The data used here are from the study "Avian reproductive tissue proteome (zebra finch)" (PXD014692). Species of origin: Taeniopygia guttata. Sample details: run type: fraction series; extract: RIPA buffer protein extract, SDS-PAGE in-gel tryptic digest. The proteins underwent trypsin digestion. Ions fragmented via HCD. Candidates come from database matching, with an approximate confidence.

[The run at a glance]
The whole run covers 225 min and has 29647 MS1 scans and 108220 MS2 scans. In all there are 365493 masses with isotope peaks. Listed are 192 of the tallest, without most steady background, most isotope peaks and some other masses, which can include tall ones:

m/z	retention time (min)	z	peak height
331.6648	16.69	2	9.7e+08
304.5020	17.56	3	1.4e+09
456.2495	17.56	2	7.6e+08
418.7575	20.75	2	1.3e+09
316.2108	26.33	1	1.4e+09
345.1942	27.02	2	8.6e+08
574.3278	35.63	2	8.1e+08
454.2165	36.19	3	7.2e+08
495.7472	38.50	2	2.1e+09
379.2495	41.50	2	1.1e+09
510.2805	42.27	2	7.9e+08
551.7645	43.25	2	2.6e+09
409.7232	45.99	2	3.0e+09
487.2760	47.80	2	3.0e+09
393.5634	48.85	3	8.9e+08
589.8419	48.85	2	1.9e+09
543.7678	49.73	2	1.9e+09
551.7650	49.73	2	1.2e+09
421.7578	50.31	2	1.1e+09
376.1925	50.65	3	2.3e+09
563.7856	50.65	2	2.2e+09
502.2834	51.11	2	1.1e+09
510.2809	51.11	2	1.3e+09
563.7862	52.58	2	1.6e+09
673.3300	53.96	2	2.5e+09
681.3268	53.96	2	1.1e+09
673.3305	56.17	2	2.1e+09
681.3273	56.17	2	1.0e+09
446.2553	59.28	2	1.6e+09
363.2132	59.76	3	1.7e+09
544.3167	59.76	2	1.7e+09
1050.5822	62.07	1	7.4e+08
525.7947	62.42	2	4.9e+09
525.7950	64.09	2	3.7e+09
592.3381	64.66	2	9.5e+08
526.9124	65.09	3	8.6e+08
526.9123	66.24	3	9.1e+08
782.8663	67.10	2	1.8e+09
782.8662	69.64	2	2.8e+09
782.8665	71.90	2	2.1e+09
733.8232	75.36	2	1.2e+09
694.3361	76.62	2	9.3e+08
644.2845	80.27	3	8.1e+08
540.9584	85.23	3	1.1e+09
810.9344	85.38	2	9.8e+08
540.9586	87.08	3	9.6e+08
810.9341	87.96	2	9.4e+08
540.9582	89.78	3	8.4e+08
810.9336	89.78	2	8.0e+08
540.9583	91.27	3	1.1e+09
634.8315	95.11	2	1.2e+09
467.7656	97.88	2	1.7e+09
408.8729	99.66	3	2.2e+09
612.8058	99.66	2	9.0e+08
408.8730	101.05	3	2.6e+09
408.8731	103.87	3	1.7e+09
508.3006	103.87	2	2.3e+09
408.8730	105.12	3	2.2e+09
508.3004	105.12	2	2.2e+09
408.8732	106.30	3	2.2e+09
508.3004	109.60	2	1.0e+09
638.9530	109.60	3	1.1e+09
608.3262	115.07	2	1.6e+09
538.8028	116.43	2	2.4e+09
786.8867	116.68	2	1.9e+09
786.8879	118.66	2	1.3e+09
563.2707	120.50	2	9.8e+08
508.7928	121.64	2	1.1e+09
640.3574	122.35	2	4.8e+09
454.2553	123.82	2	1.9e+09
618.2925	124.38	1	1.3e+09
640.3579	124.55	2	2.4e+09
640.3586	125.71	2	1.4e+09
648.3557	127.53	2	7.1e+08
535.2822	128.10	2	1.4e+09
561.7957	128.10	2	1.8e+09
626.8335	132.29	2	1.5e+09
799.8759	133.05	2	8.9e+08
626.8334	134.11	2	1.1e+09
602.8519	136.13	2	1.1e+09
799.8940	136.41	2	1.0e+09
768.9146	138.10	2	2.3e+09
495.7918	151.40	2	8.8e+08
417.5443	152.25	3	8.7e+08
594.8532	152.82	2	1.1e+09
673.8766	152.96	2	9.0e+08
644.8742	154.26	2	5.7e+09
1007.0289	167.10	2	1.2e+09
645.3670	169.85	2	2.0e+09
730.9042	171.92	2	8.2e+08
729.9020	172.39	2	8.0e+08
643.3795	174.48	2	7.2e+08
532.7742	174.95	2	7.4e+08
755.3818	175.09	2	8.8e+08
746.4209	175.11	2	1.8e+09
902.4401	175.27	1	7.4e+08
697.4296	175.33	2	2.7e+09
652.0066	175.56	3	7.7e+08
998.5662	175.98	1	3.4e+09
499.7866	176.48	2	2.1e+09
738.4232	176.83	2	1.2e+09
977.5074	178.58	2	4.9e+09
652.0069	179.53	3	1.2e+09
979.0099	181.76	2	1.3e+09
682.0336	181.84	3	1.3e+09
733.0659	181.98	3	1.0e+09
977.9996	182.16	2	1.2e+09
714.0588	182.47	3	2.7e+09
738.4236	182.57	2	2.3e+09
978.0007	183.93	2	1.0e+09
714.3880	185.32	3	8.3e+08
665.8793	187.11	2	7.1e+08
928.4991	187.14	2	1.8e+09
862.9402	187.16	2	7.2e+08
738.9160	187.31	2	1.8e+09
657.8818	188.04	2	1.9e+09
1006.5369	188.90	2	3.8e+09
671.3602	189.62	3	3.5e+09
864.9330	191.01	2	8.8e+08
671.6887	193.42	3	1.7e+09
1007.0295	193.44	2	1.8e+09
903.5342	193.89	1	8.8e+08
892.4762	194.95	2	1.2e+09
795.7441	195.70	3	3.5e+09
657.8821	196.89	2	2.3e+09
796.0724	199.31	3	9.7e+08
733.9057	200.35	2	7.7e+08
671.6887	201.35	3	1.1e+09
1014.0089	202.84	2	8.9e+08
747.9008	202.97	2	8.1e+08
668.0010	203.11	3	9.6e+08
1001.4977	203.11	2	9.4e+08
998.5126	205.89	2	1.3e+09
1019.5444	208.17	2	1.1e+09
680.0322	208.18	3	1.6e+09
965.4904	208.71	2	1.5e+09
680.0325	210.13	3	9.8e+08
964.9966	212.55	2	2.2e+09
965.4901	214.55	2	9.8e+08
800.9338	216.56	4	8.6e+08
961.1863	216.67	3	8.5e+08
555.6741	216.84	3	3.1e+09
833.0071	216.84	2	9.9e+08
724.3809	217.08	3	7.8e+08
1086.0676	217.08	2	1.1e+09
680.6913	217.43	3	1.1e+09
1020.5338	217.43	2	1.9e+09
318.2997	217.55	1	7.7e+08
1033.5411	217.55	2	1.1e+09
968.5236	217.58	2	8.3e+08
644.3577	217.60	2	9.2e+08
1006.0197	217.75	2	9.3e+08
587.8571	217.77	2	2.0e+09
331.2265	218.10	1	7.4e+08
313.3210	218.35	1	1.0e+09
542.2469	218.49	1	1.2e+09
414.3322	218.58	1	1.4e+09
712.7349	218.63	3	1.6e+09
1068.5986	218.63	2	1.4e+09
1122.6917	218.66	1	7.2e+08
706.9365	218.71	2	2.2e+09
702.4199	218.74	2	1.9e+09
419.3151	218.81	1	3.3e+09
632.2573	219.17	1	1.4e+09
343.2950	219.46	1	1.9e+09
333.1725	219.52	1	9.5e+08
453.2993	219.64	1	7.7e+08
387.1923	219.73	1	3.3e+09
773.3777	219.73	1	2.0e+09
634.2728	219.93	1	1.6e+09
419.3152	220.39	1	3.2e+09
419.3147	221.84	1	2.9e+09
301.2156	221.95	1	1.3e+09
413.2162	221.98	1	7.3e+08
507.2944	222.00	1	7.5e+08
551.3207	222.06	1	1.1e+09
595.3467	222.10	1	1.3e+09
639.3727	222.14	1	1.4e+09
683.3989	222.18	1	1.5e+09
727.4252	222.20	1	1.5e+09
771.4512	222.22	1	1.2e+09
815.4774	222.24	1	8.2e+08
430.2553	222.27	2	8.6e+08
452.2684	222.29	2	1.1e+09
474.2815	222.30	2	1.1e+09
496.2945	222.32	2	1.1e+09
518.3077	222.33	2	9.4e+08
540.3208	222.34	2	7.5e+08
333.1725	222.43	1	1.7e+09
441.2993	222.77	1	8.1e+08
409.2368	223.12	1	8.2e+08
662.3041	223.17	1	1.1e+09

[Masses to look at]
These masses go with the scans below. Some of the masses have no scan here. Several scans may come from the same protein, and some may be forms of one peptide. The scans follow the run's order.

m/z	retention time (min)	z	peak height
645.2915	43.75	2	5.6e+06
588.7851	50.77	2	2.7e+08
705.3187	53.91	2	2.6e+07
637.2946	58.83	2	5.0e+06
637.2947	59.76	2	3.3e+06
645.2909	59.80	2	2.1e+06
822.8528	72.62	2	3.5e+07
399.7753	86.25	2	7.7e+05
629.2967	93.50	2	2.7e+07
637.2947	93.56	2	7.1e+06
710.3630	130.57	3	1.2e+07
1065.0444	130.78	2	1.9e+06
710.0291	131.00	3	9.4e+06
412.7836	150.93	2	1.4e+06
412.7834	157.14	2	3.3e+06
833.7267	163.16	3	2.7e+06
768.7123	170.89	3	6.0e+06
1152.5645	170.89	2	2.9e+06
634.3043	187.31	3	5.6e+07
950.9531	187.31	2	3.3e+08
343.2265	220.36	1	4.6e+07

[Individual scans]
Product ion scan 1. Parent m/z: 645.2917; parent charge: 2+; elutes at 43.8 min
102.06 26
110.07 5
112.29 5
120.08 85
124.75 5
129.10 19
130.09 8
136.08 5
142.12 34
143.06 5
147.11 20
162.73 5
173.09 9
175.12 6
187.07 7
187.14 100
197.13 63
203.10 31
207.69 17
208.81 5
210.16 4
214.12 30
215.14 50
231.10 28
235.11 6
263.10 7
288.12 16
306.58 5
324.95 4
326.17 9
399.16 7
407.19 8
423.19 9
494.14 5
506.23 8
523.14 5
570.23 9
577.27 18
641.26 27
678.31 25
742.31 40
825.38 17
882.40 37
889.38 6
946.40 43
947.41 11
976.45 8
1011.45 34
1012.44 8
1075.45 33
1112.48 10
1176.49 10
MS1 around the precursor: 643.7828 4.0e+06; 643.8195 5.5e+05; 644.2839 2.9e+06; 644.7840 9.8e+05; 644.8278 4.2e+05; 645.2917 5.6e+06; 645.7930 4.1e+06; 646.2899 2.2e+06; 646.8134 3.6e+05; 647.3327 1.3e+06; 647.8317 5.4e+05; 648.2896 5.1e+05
Top hit: ITEGFTAM(ox)M(ox)EK
Confidence: 0.99
From: Albumin (LOC751979, A0A674HGM4)
Explained peaks:
a2 187.14
imm F 120.08
b2-H2O 197.13
b2 215.14
y8 946.40
y6 742.31
y8-CH4SO 882.40
y9 1075.45
int. TE-CO 203.10
int. TE 231.10
y5 641.26
imm E 102.06
y6-CH4SO 678.31
y1 147.11
y1-H2O 129.10
y5-CH4SO 577.27
y7-CH4SO 825.38
int. TEG 288.12
y10 1176.49
y4 570.23
int. TA 173.09
b3-H2O 326.17
y3 423.19
y4-CH4SO 506.23
y1-NH3 130.09
int. EG 187.07
y7 889.38

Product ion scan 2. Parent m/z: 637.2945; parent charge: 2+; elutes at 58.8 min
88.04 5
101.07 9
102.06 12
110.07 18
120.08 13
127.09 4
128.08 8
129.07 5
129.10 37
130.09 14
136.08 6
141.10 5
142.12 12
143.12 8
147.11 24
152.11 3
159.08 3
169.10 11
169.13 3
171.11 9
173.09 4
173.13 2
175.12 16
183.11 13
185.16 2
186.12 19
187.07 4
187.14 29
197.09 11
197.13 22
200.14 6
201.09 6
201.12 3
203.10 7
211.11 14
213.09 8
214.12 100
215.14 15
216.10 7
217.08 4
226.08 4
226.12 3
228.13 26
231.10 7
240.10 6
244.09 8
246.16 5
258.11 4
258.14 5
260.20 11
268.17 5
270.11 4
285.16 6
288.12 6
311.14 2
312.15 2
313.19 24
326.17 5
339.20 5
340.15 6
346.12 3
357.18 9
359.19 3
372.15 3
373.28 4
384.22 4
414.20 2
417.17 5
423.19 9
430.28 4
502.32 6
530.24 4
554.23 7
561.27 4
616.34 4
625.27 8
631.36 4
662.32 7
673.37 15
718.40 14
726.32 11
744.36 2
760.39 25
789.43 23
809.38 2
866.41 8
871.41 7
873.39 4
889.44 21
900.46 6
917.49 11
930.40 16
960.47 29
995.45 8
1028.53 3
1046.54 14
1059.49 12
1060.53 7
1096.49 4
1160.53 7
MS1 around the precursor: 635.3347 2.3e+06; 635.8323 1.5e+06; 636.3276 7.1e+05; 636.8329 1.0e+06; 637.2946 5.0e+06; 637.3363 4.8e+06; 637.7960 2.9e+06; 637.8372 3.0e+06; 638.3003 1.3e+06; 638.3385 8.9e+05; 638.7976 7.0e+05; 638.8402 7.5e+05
Relative to scan 1, the neutral mass is about 15.99 Da lighter. Recurring here: that scan's b2, y1 and y3. Moved by the same mass: that scan's y4 to 554.23, y5 to 625.27, y6 to 726.32, y7 to 873.39, y8 to 930.40.
Top hit: ITEGFTAMM(ox)EK
Confidence: 0.95
From: Albumin (LOC751979, A0A674HGM4)
Explained peaks:
y1-H2O 129.10
a2 187.14
y1 147.11
b2-H2O 197.13
y8 930.40
b2 215.14
y1-NH3 130.09
imm F 120.08
imm E 102.06
y6 726.32
y3 423.19
y9-CH4SO 995.45
y8-CH4SO 866.41
y5 625.27
y6-CH4SO 662.32
y4 554.23
y2-H2O 258.14
b3-H2O 326.17
y7 873.39
y10-CH4SO 1096.49
y5-CH4SO 561.27
y3-CH4SO 359.19

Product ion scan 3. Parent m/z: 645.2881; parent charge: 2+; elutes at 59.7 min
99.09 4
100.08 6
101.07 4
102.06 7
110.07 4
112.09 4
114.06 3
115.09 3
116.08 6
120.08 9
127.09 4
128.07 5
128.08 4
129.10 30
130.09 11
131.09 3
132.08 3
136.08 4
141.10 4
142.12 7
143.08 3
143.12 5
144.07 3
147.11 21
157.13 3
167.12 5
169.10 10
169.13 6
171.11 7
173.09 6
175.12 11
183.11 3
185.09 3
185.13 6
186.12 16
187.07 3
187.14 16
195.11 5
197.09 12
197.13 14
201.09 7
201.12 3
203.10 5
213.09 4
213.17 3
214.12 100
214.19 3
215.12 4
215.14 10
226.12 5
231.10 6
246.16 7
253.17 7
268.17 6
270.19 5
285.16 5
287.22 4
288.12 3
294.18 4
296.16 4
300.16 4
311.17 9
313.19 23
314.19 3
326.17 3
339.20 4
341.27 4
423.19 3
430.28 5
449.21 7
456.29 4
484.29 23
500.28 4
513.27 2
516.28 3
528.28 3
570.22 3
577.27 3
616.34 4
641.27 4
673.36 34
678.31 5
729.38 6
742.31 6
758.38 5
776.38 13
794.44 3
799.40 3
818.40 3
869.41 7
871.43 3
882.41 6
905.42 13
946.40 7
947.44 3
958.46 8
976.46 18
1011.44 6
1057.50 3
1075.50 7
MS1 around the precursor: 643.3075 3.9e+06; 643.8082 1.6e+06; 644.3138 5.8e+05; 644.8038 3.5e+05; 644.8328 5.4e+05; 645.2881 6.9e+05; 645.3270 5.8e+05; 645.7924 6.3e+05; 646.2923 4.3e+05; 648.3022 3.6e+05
The same precursor as scan 1, but 16 min later. Recurring here: scan 1's b2, y1, y3, y4, y5, y6 and y8.
Top hit: ITEGFTAM(ox)M(ox)EK
Confidence: 0.90
From: Albumin (LOC751979, A0A674HGM4)
Explained peaks:
y1-H2O 129.10
y1 147.11
a2 187.14
b2-H2O 197.13
y1-NH3 130.09
b2 215.14
imm F 120.08
imm E 102.06
y8 946.40
y6 742.31
y6-CH4SO 678.31
y5 641.27
y4 570.22
y5-CH4SO 577.27
y3 423.19
b3-H2O 326.17

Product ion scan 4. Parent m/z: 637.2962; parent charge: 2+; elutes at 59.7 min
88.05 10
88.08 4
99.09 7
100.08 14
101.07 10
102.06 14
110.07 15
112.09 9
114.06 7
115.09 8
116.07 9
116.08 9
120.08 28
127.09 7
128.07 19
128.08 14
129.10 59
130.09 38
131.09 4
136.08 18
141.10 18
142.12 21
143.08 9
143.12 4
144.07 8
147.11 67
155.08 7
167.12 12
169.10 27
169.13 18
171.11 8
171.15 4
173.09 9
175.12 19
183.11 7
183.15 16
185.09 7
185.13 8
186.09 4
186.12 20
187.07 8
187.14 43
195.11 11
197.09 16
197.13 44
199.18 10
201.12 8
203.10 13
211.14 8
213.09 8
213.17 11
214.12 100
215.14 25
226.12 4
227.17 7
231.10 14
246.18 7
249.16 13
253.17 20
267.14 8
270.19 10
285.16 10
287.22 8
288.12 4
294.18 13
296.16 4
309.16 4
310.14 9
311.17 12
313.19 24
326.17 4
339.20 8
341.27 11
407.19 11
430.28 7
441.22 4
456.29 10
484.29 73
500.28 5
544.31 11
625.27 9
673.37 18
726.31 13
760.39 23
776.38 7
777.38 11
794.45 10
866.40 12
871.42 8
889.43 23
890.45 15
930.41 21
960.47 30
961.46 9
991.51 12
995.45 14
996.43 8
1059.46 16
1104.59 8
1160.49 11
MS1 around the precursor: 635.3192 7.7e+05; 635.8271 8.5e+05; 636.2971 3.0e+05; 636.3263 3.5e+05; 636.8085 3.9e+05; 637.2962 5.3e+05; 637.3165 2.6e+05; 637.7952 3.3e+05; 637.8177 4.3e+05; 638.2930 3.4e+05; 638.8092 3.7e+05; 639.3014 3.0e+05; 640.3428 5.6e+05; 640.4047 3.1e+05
The same precursor as scan 2. A modification may sit on another residue here, which would move the fragments between the two sites. The peaks in common include that scan's b2, y1, y5, y6 and y8.
Top hit: ITEGFTAM(ox)MEK
Confidence: 0.95
From: Albumin (LOC751979, A0A674HGM4)
Explained peaks:
y1 147.11
y1-H2O 129.10
b2-H2O 197.13
a2 187.14
y1-NH3 130.09
imm F 120.08
b2 215.14
y8 930.41
y9 1059.46
imm E 102.06
y9-CH4SO 995.45
y6 726.31
y8-CH4SO 866.40
y3 407.19
y10 1160.49
y5 625.27
int. TEG 288.12
b3-H2O 326.17

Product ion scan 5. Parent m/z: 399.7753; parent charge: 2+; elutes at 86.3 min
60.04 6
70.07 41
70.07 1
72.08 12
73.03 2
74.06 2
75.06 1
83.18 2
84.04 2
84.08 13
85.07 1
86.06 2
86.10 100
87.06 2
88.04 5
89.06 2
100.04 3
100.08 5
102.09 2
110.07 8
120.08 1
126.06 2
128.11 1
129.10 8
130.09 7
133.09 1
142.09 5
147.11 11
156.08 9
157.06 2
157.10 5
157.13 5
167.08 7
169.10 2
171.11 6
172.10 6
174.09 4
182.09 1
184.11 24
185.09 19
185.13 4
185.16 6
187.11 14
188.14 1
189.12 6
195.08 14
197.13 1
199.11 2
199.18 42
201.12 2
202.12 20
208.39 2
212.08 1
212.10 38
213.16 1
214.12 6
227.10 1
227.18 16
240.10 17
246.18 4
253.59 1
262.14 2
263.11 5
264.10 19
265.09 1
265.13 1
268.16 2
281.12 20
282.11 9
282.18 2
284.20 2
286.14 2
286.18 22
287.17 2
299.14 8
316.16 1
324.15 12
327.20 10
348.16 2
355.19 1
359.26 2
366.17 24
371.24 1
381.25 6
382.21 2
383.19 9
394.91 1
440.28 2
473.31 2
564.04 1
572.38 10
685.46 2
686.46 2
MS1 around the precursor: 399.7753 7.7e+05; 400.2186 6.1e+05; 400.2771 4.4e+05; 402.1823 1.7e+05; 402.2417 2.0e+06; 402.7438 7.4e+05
Top hit: LLVNLVK
Confidence: 0.99
From: Albumin (LOC751979, A0A674HGM4)
Explained peaks:
imm L/I 86.10
a2 199.18
b2 227.18
imm K-NH3 84.08
imm V 72.08
y1 147.11
y5 572.38
int. LVN 327.20
y1-H2O 129.10
y1-NH3 130.09
y2 246.18
y4 473.31
imm N 87.06
y6 685.46
b4 440.28
y3 359.26

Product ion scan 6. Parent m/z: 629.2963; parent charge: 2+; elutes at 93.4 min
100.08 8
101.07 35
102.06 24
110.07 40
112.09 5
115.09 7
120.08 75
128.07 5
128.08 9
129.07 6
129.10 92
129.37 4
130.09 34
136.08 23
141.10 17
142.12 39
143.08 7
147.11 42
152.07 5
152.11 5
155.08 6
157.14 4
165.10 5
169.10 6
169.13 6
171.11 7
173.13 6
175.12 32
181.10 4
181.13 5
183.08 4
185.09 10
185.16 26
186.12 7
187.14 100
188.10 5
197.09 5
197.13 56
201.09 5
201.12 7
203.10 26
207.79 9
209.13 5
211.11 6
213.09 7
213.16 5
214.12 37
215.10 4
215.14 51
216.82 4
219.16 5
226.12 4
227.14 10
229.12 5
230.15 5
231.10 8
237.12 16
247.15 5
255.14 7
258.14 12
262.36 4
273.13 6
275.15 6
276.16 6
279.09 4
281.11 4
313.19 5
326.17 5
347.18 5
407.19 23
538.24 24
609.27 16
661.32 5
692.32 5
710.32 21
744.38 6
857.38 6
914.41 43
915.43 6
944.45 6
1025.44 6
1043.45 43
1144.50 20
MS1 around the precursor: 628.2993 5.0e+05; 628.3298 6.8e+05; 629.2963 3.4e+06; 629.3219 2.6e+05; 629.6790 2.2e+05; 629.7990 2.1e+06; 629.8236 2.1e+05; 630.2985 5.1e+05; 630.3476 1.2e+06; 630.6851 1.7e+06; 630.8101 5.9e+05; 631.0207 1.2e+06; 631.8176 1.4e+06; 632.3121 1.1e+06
Relative to scan 2, this peptide measures about 16.00 Da lighter. Recurring here: that scan's b2 and y1. Moved by the same mass: scan 2's y3 to 407.19, y4 to 538.24, y5 to 609.27, y6 to 710.32, y7 to 857.38.
Top hit: ITEGFTAMMEK
Confidence: 0.99
From: Albumin (LOC751979, A0A674HGM4)
Explained peaks:
a2 187.14
y1-H2O 129.10
imm F 120.08
b2-H2O 197.13
b2 215.14
y8 914.41
y9 1043.45
y1 147.11
y1-NH3 130.09
int. TE-CO 203.10
imm E 102.06
y4 538.24
y3 407.19
y6 710.32
y10 1144.50
y5 609.27
y2-H2O 258.14
int. TE 231.10
int. TE-H2O 213.09
y7 857.38
y9-H2O 1025.44
y2 276.16
b3-H2O 326.17
y6-H2O 692.32

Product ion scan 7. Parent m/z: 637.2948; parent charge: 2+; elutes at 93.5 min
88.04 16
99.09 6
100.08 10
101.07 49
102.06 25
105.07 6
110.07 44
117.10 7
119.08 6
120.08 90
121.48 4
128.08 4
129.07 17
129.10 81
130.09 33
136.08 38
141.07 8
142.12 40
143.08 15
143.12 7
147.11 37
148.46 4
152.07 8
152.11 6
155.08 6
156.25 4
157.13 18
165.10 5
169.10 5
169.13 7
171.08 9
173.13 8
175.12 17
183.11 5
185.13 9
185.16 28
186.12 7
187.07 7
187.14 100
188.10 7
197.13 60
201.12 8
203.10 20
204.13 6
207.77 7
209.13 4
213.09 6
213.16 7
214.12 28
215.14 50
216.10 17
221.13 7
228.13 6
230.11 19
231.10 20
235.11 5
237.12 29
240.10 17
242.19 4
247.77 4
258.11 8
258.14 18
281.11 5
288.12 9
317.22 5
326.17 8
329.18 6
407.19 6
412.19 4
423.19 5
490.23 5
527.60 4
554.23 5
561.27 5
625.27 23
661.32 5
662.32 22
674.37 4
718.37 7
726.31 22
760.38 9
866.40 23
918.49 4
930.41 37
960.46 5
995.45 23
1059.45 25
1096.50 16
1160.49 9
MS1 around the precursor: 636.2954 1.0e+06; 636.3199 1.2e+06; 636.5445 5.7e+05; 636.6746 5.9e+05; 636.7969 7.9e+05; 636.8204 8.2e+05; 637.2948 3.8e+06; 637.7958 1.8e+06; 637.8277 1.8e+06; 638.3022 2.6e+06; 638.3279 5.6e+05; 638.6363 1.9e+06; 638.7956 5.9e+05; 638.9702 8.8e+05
The same precursor as scan 2, but 35 min later. Recurring here: that scan's b2, y1, y3, y4, y5, y6 and y8.
Top hit: ITEGFTAMM(ox)EK
Confidence: 0.60
Not ruled out: ITEGFTAM(ox)MEK, 0.40
From: Albumin (LOC751979, A0A674HGM4)
Explained peaks for the leading candidate:
a2 187.14
imm F 120.08
y1-H2O 129.10
b2-H2O 197.13
b2 215.14
y8 930.41
y1 147.11
y1-NH3 130.09
imm E 102.06
y9 1059.45
y5 625.27
y8-CH4SO 866.40
y9-CH4SO 995.45
y6-CH4SO 662.32
y6 726.31
y2-H2O 258.14
y10-CH4SO 1096.50
y10 1160.49
int. TEG 288.12
b3-H2O 326.17
y4 554.23
y4-CH4SO 490.23
y5-CH4SO 561.27
y3 423.19

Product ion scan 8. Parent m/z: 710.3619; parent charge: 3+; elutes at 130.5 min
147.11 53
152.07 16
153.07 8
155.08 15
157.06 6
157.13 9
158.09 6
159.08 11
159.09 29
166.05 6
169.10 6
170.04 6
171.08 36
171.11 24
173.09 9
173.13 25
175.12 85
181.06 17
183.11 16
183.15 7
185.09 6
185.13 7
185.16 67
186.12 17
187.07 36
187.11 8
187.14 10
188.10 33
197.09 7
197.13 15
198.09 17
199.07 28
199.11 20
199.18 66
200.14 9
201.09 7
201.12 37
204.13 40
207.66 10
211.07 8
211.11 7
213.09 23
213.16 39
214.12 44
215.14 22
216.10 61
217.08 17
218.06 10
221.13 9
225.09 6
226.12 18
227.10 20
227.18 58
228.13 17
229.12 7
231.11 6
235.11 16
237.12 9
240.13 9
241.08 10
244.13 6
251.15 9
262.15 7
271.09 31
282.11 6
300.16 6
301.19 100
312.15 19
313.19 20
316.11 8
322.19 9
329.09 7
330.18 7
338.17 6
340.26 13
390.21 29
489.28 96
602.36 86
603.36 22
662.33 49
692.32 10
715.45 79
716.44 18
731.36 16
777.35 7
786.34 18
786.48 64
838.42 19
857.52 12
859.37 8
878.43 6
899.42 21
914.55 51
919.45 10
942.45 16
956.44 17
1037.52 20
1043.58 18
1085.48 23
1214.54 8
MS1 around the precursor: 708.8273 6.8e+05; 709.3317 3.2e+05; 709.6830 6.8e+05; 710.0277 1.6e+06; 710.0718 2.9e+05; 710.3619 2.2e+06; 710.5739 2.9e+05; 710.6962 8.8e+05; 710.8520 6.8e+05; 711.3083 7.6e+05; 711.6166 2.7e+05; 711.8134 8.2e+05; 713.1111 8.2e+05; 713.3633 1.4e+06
Top hit: KPDVEGC(cam)LGEEGAALIVQSR at M+1
Confidence: 0.95
From: Albumin (LOC751979, A0A674HGM4)
Explained peaks:
y4 489.28
y5 602.36
y1 175.12
y6 715.45
y7 786.48
y9 914.55
y3 390.21
b10 1085.48
b8 899.42
a3 313.19
int. PDV 312.15
y10 1043.58
b7 786.34
b9 956.44
y8 857.52
b11 1214.54
int. GEE 316.11
y2 262.15
int. LGE 300.16
y1-NH3 158.09

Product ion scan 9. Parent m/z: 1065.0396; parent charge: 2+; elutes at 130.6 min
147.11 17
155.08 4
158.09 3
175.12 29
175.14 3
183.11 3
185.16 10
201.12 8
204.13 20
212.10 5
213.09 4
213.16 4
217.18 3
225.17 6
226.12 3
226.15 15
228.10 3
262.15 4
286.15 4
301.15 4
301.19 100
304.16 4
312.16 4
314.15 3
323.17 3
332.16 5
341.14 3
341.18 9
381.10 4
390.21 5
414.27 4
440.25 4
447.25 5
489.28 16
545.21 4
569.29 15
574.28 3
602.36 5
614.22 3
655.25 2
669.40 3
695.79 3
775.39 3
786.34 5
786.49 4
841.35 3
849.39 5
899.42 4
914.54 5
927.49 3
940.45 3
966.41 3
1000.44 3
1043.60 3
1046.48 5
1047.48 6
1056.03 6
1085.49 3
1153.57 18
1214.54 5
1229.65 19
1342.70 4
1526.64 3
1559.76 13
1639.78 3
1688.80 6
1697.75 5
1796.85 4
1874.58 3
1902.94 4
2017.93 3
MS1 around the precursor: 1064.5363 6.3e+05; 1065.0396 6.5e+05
Top hit: KPDVEGC(cam)LGEEGAALIVQSR at M+1
Confidence: 0.95
From: Albumin (LOC751979, A0A674HGM4)
Explained peaks:
y1 175.12
y12 1229.65
y4 489.28
b2 226.15
b5 569.29
y15 1559.76
b3 341.18
p-NH3²⁺ 1056.03
y16 1688.80
y5 602.36
y9 914.54
b7 786.34
y3 390.21
b11 1214.54
y2 262.15
b4 440.25
b8 899.42
y7 786.49
y18 1902.94
b3-H2O 323.17
y10 1043.60
b16 1639.78
b10 1085.49
y1-NH3 158.09

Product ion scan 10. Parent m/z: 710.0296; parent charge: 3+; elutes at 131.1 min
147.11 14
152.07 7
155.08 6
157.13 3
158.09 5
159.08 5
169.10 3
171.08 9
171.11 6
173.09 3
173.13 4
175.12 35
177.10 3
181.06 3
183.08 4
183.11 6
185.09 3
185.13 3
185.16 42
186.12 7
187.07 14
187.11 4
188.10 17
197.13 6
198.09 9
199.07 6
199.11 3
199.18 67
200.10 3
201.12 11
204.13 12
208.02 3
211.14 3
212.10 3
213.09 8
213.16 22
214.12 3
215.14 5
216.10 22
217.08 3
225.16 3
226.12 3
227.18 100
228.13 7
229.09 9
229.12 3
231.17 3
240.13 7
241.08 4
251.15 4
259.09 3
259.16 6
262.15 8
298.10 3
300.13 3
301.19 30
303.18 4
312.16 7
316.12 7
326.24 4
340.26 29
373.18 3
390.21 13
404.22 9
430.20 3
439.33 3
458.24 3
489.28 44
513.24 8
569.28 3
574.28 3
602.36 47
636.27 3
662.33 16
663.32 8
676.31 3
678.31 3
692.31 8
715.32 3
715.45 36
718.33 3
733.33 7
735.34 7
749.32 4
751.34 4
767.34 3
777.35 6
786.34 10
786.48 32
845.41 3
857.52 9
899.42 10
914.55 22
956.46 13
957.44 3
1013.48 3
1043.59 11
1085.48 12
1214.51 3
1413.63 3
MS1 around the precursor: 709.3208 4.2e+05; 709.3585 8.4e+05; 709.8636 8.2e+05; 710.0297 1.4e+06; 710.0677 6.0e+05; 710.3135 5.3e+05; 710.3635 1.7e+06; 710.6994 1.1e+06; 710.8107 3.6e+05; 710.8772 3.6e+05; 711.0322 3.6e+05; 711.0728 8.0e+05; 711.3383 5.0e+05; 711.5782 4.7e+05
Top hit: KPDVEGC(cam)LGEEGAALIVQSR
Confidence: 0.99
From: Albumin (LOC751979, A0A674HGM4)
Explained peaks:
y5 602.36
y4 489.28
y6 715.45
y1 175.12
y7 786.48
y9 914.55
y3 390.21
b9 956.46
b10 1085.48
y10 1043.59
b8 899.42
b7 786.34
y8 857.52
y2 262.15
int. PDV 312.16
int. GEE 316.12
y1-NH3 158.09
int. LIV 326.24
int. GAA 200.10
b14 1413.63
y3-NH3 373.18
int. GEE-H2O 298.10

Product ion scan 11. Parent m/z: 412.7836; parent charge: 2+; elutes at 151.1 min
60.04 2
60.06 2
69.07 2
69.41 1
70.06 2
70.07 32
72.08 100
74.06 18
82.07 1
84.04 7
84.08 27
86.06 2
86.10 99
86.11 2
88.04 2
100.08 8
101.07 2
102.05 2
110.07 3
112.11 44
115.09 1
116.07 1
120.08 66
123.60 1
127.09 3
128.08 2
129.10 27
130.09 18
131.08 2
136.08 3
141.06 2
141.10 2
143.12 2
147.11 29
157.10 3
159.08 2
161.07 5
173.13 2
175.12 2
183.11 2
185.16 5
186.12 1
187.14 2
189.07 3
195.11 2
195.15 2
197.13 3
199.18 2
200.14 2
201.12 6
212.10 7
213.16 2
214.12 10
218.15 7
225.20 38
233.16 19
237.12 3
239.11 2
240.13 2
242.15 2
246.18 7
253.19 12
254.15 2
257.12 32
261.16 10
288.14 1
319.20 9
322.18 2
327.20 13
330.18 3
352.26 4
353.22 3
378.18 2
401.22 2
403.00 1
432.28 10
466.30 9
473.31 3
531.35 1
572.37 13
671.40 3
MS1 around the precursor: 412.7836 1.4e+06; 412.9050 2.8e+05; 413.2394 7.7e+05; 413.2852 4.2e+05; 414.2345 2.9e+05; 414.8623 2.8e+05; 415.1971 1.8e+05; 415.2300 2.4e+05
Relative to scan 5, this peptide measures about 26.02 Da heavier. Shared peaks include that scan's y1, y2, y4 and y5. Moved by the same mass: scan 5's b2 to 253.19, b4 to 466.30.
Top hit: (+26)-LLVNLVK
Confidence: 0.90
From: Albumin (LOC751979, A0A674HGM4)
Explained peaks:
imm V 72.08
imm L/I 86.10
a1 112.11
a2 225.20
y1 147.11
imm K-NH3 84.08
y1-H2O 129.10
y1-NH3 130.09
y5 572.37
int. LVN 327.20
b2 253.19
int. VN 214.12
b4 466.30
y2 246.18
int. LV-CO 185.16
b3 352.26
y4 473.31
int. LV 213.16

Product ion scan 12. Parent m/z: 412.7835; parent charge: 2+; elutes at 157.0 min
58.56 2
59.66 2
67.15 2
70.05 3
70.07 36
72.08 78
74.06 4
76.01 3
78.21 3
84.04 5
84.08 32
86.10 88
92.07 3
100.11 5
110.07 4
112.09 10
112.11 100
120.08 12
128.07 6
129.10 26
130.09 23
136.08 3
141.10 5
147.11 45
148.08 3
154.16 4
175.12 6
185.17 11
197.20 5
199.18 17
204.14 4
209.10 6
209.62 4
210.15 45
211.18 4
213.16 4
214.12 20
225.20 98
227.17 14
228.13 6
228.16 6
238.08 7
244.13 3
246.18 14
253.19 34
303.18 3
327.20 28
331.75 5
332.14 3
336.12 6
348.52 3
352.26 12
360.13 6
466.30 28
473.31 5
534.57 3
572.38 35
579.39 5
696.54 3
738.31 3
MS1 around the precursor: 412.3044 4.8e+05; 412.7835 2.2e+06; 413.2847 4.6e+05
Same precursor as scan 11, but 6 min later. Shared peaks include scan 11's b2, b3, b4, y1, y2, y4 and y5.
Top hit: (+26)-LLVNLVK
Confidence: 0.90
From: Albumin (LOC751979, A0A674HGM4)
Explained peaks:
a1 112.11
a2 225.20
imm L/I 86.10
imm V 72.08
y1 147.11
y5 572.38
b2 253.19
imm K-NH3 84.08
b4 466.30
int. LVN 327.20
y1-H2O 129.10
y1-NH3 130.09
int. VN 214.12
y2 246.18
b3 352.26
int. LV-CO 185.17
int. NL 228.13
y4 473.31
b5 579.39
int. LV 213.16

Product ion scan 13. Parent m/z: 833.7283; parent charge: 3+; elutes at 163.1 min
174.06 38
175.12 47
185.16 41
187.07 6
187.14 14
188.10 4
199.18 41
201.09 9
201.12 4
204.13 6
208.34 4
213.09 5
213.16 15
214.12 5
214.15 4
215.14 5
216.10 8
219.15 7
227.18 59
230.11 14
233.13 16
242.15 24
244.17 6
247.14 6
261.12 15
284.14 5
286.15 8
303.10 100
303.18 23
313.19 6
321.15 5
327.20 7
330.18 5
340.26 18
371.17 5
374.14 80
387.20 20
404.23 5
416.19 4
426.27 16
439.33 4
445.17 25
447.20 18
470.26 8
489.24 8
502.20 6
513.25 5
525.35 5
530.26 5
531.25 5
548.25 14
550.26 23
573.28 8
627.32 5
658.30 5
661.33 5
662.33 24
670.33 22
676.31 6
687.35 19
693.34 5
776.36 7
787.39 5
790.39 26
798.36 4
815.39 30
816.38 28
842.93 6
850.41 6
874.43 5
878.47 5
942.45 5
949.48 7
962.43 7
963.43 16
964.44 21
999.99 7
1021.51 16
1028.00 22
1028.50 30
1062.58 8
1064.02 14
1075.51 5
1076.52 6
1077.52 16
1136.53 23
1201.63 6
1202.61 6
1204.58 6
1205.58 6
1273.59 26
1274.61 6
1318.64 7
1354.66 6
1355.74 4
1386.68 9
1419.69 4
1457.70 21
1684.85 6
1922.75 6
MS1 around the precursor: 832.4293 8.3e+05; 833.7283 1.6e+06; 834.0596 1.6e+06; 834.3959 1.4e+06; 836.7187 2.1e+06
Top hit: (ac)-MEAAGGGGAAGGIALHDFSGQLGEQR
Confidence: 0.99
From: Proteasome assembly chaperone 4 (PSMG4, A0A674GF98)
Explained peaks:
b2 303.10
b3 374.14
y1 175.12
b1 174.06
y22²⁺ 13C 1028.50
y11 1273.59
b4 445.17
int. GIA 242.15
y10 1136.53
y2 303.18
y22²⁺ 1028.00
y13 1457.70
y9 1021.51
y12 1386.68
y4 489.24
y2-NH3 286.15
y16 1684.85
b5 502.20
y16²⁺ 842.93
y8 874.43
y7 787.39
Further peaks fit a co-eluting peptide: FVTLQIWDTAGQER, charge 2, m/z 832.43; its peaks: b2 247.14, y6 661.33, y7 776.36, y8 962.43, y9 1075.51

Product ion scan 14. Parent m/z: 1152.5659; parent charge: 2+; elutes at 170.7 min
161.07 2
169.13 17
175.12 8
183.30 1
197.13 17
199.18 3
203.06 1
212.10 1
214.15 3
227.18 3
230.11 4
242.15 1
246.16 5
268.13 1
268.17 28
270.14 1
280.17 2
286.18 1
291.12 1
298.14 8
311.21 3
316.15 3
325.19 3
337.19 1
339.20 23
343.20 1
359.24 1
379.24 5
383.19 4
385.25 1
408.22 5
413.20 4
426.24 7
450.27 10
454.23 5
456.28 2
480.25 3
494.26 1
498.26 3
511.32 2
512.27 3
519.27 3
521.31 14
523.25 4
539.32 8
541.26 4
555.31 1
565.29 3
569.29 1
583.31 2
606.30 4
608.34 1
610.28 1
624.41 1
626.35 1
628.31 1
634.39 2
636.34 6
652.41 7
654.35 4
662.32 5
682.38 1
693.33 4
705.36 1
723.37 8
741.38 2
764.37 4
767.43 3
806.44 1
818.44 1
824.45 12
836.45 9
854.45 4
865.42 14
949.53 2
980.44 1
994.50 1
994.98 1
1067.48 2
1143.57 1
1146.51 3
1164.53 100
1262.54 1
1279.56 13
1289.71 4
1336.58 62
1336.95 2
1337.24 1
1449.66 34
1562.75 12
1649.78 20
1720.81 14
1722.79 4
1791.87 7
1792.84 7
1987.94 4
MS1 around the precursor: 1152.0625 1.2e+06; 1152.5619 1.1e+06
Top hit: DSIPVAASLLGDPSDTASSC(cam)LAR at M+1
Confidence: 0.99
From: Proteasome assembly chaperone 4 (PSMG4, A0A674GF98)
Explained peaks:
y11 1164.53
y13 1336.58
y14 1449.66
int. PVA 268.17
int. PVAA 339.20
y16 1649.78
int. PV 197.13
int. PV-CO 169.13
y8 865.42
y17 1720.81
y12 1279.56
y15 1562.75
b9-H2O 836.45
b3-H2O 298.14
b8-H2O 723.37
int. PVAASL 539.32
y1 175.12
int. PVAAS 426.24
y18 1791.87
b7-H2O 636.34
y2 246.16
b7 654.35
y6 693.33
int. AAS 230.11
y5 606.30
int. LGDP 383.19
b4 413.20
b9 854.45
y20 1987.94
y7 764.37
b6-H2O 565.29
y11-H2O 1146.51
int. LL 227.18
b3 316.15
y4 519.27
int. LL-CO 199.18
b5 512.27
y10 1067.48
b8 741.38
b6 583.31
b10-H2O 949.53
a7 626.35
y9 980.44
b2 203.06
y12-NH3 1262.54
a6 555.31
int. AASL 343.20
y20²⁺ 994.50
int. AAS-H2O 212.10
b5-H2O 494.26
y3 359.24
int. VAA 242.15

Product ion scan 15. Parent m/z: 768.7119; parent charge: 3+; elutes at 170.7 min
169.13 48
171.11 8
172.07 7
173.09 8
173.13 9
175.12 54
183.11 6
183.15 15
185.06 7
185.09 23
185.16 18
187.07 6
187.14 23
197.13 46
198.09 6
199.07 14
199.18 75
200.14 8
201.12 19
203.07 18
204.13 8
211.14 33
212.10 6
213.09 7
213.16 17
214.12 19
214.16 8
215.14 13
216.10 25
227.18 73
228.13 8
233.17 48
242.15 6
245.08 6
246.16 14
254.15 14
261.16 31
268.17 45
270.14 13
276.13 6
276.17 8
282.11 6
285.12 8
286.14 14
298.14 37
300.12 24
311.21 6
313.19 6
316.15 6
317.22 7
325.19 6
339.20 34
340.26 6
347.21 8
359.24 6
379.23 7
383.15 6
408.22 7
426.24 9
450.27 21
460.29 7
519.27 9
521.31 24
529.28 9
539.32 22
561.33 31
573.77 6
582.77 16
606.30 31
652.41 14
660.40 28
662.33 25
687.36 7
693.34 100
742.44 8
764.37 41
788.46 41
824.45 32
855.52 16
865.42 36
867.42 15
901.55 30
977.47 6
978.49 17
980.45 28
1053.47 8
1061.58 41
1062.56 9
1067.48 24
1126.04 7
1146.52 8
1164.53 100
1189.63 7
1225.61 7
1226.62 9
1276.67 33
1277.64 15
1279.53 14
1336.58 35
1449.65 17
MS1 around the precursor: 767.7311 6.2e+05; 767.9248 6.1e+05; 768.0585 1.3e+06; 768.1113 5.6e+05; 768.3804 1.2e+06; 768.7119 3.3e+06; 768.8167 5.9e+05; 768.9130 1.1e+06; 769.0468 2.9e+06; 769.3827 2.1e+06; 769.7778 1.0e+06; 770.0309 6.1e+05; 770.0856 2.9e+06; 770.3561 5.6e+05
Top hit: DSIPVAASLLGDPSDTASSC(cam)LAR at M+1
Confidence: 0.99
From: Proteasome assembly chaperone 4 (PSMG4, A0A674GF98)
Explained peaks:
y6 693.34
y11 1164.53
y1 175.12
int. PVA 268.17
y7 764.37
b3-H2O 298.14
y8 865.42
y13 1336.58
int. PVAA 339.20
y5 606.30
y9 980.45
int. DPS 300.12
y10 1067.48
int. PVAASL 539.32
b2 203.07
y14 1449.65
y11²⁺ 582.77
y2 246.16
int. LGD 286.14
y4 519.27
int. PVAAS 426.24
y11-H2O 1146.52
b2-H2O 185.06
b3 316.15
int. DPS-H2O 282.11
y3 359.24
int. VAA 242.15
y11-H2O²⁺ 573.77

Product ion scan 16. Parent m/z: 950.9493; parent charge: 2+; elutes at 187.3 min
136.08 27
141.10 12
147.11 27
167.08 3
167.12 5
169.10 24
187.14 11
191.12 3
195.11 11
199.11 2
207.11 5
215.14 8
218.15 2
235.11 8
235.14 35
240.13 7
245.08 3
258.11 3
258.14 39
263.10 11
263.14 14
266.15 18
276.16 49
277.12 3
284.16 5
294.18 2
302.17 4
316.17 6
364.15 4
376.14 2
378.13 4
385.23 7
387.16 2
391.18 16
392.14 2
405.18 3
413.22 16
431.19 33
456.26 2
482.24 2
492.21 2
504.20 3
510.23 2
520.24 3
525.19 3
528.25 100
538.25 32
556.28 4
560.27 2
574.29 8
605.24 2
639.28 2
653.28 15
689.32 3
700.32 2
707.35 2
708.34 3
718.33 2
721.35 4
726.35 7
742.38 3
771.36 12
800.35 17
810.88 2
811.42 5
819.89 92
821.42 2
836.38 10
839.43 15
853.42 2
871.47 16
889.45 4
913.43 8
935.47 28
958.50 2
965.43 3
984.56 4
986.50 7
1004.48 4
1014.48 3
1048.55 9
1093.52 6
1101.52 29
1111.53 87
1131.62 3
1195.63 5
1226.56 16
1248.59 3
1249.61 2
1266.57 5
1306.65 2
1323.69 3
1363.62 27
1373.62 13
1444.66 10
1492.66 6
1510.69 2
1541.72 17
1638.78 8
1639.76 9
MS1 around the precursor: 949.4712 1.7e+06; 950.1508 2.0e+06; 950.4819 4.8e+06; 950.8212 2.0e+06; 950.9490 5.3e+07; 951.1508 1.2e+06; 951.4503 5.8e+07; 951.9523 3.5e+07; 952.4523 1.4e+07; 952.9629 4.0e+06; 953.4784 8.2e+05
Top hit: YVPPAFDPTLFDFDEK
Confidence: 0.99
From: Albumin (LOC751979, A0A674HGM4)
Explained peaks:
int. PPAFD 528.25
y14²⁺ 819.89
y9 1111.53
y2 276.16
y2-H2O 258.14
a2 235.14
int. PAFD 431.19
y4 538.25
imm Y 136.08
y1 147.11
int. PA 169.10
int. PPA 266.15
y13 1541.72
y6 800.35
int. PPAF 413.22
y10 1226.56
y3 391.18
y5 653.28
b2 263.14
y11 1373.62
y13²⁺ 771.36
int. PA-CO 141.10
int. TL-CO 187.14
int. FD 263.10
int. PP 195.11
y12 1444.66
int. TL 215.14
int. PTLFD 574.29
y14 1638.78
int. FD-CO 235.11
y7 913.43
int. PAF 316.17
y9-H2O 1093.52
int. PP-CO 167.12
int. PTLFDF 721.35
int. DFD 378.13
int. FDFD 525.19
y8 1014.48
int. DE 245.08
y4-H2O 520.24
int. VPP 294.18
y14-H2O²⁺ 810.88
int. PT 199.11

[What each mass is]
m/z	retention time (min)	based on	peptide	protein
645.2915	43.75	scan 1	ITEGFTAM(ox)M(ox)EK	Albumin (A0A674HGM4)
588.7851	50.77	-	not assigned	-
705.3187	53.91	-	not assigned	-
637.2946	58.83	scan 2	ITEGFTAMM(ox)EK	Albumin (A0A674HGM4)
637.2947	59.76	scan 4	ITEGFTAM(ox)MEK	Albumin (A0A674HGM4)
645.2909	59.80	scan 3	ITEGFTAM(ox)M(ox)EK	Albumin (A0A674HGM4)
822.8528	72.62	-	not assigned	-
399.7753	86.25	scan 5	LLVNLVK	Albumin (A0A674HGM4)
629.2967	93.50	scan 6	ITEGFTAMMEK	Albumin (A0A674HGM4)
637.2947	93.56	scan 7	ITEGFTAMM(ox)EK (site uncertain)	Albumin (A0A674HGM4)
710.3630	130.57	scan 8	KPDVEGC(cam)LGEEGAALIVQSR at M+1	Albumin (A0A674HGM4)
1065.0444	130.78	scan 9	KPDVEGC(cam)LGEEGAALIVQSR at M+1	Albumin (A0A674HGM4)
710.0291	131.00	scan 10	KPDVEGC(cam)LGEEGAALIVQSR	Albumin (A0A674HGM4)
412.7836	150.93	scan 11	(+26)-LLVNLVK	Albumin (A0A674HGM4)
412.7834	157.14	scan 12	(+26)-LLVNLVK	Albumin (A0A674HGM4)
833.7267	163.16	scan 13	(ac)-MEAAGGGGAAGGIALHDFSGQLGEQR	PSMG4
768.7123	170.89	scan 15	DSIPVAASLLGDPSDTASSC(cam)LAR at M+1	PSMG4
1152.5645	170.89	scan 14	DSIPVAASLLGDPSDTASSC(cam)LAR at M+1	PSMG4
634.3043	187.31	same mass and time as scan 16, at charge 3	YVPPAFDPTLFDFDEK	Albumin (A0A674HGM4)
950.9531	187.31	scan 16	YVPPAFDPTLFDFDEK	Albumin (A0A674HGM4)
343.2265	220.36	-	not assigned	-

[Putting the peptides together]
- Scans 1, 2, 3, 4, 5, 6, 7, 8, 9, 10, 11, 12 and 16: 4 peptides of Albumin (LOC751979, A0A674HGM4). These scans cover residues 525-540, 556-562, 575-585 and 589-608 of its 615 residues.
- Scans 13, 14 and 15: 2 peptides of Proteasome assembly chaperone 4 (PSMG4, A0A674GF98). These scans cover residues 1-26 and 60-82 of its 124 residues.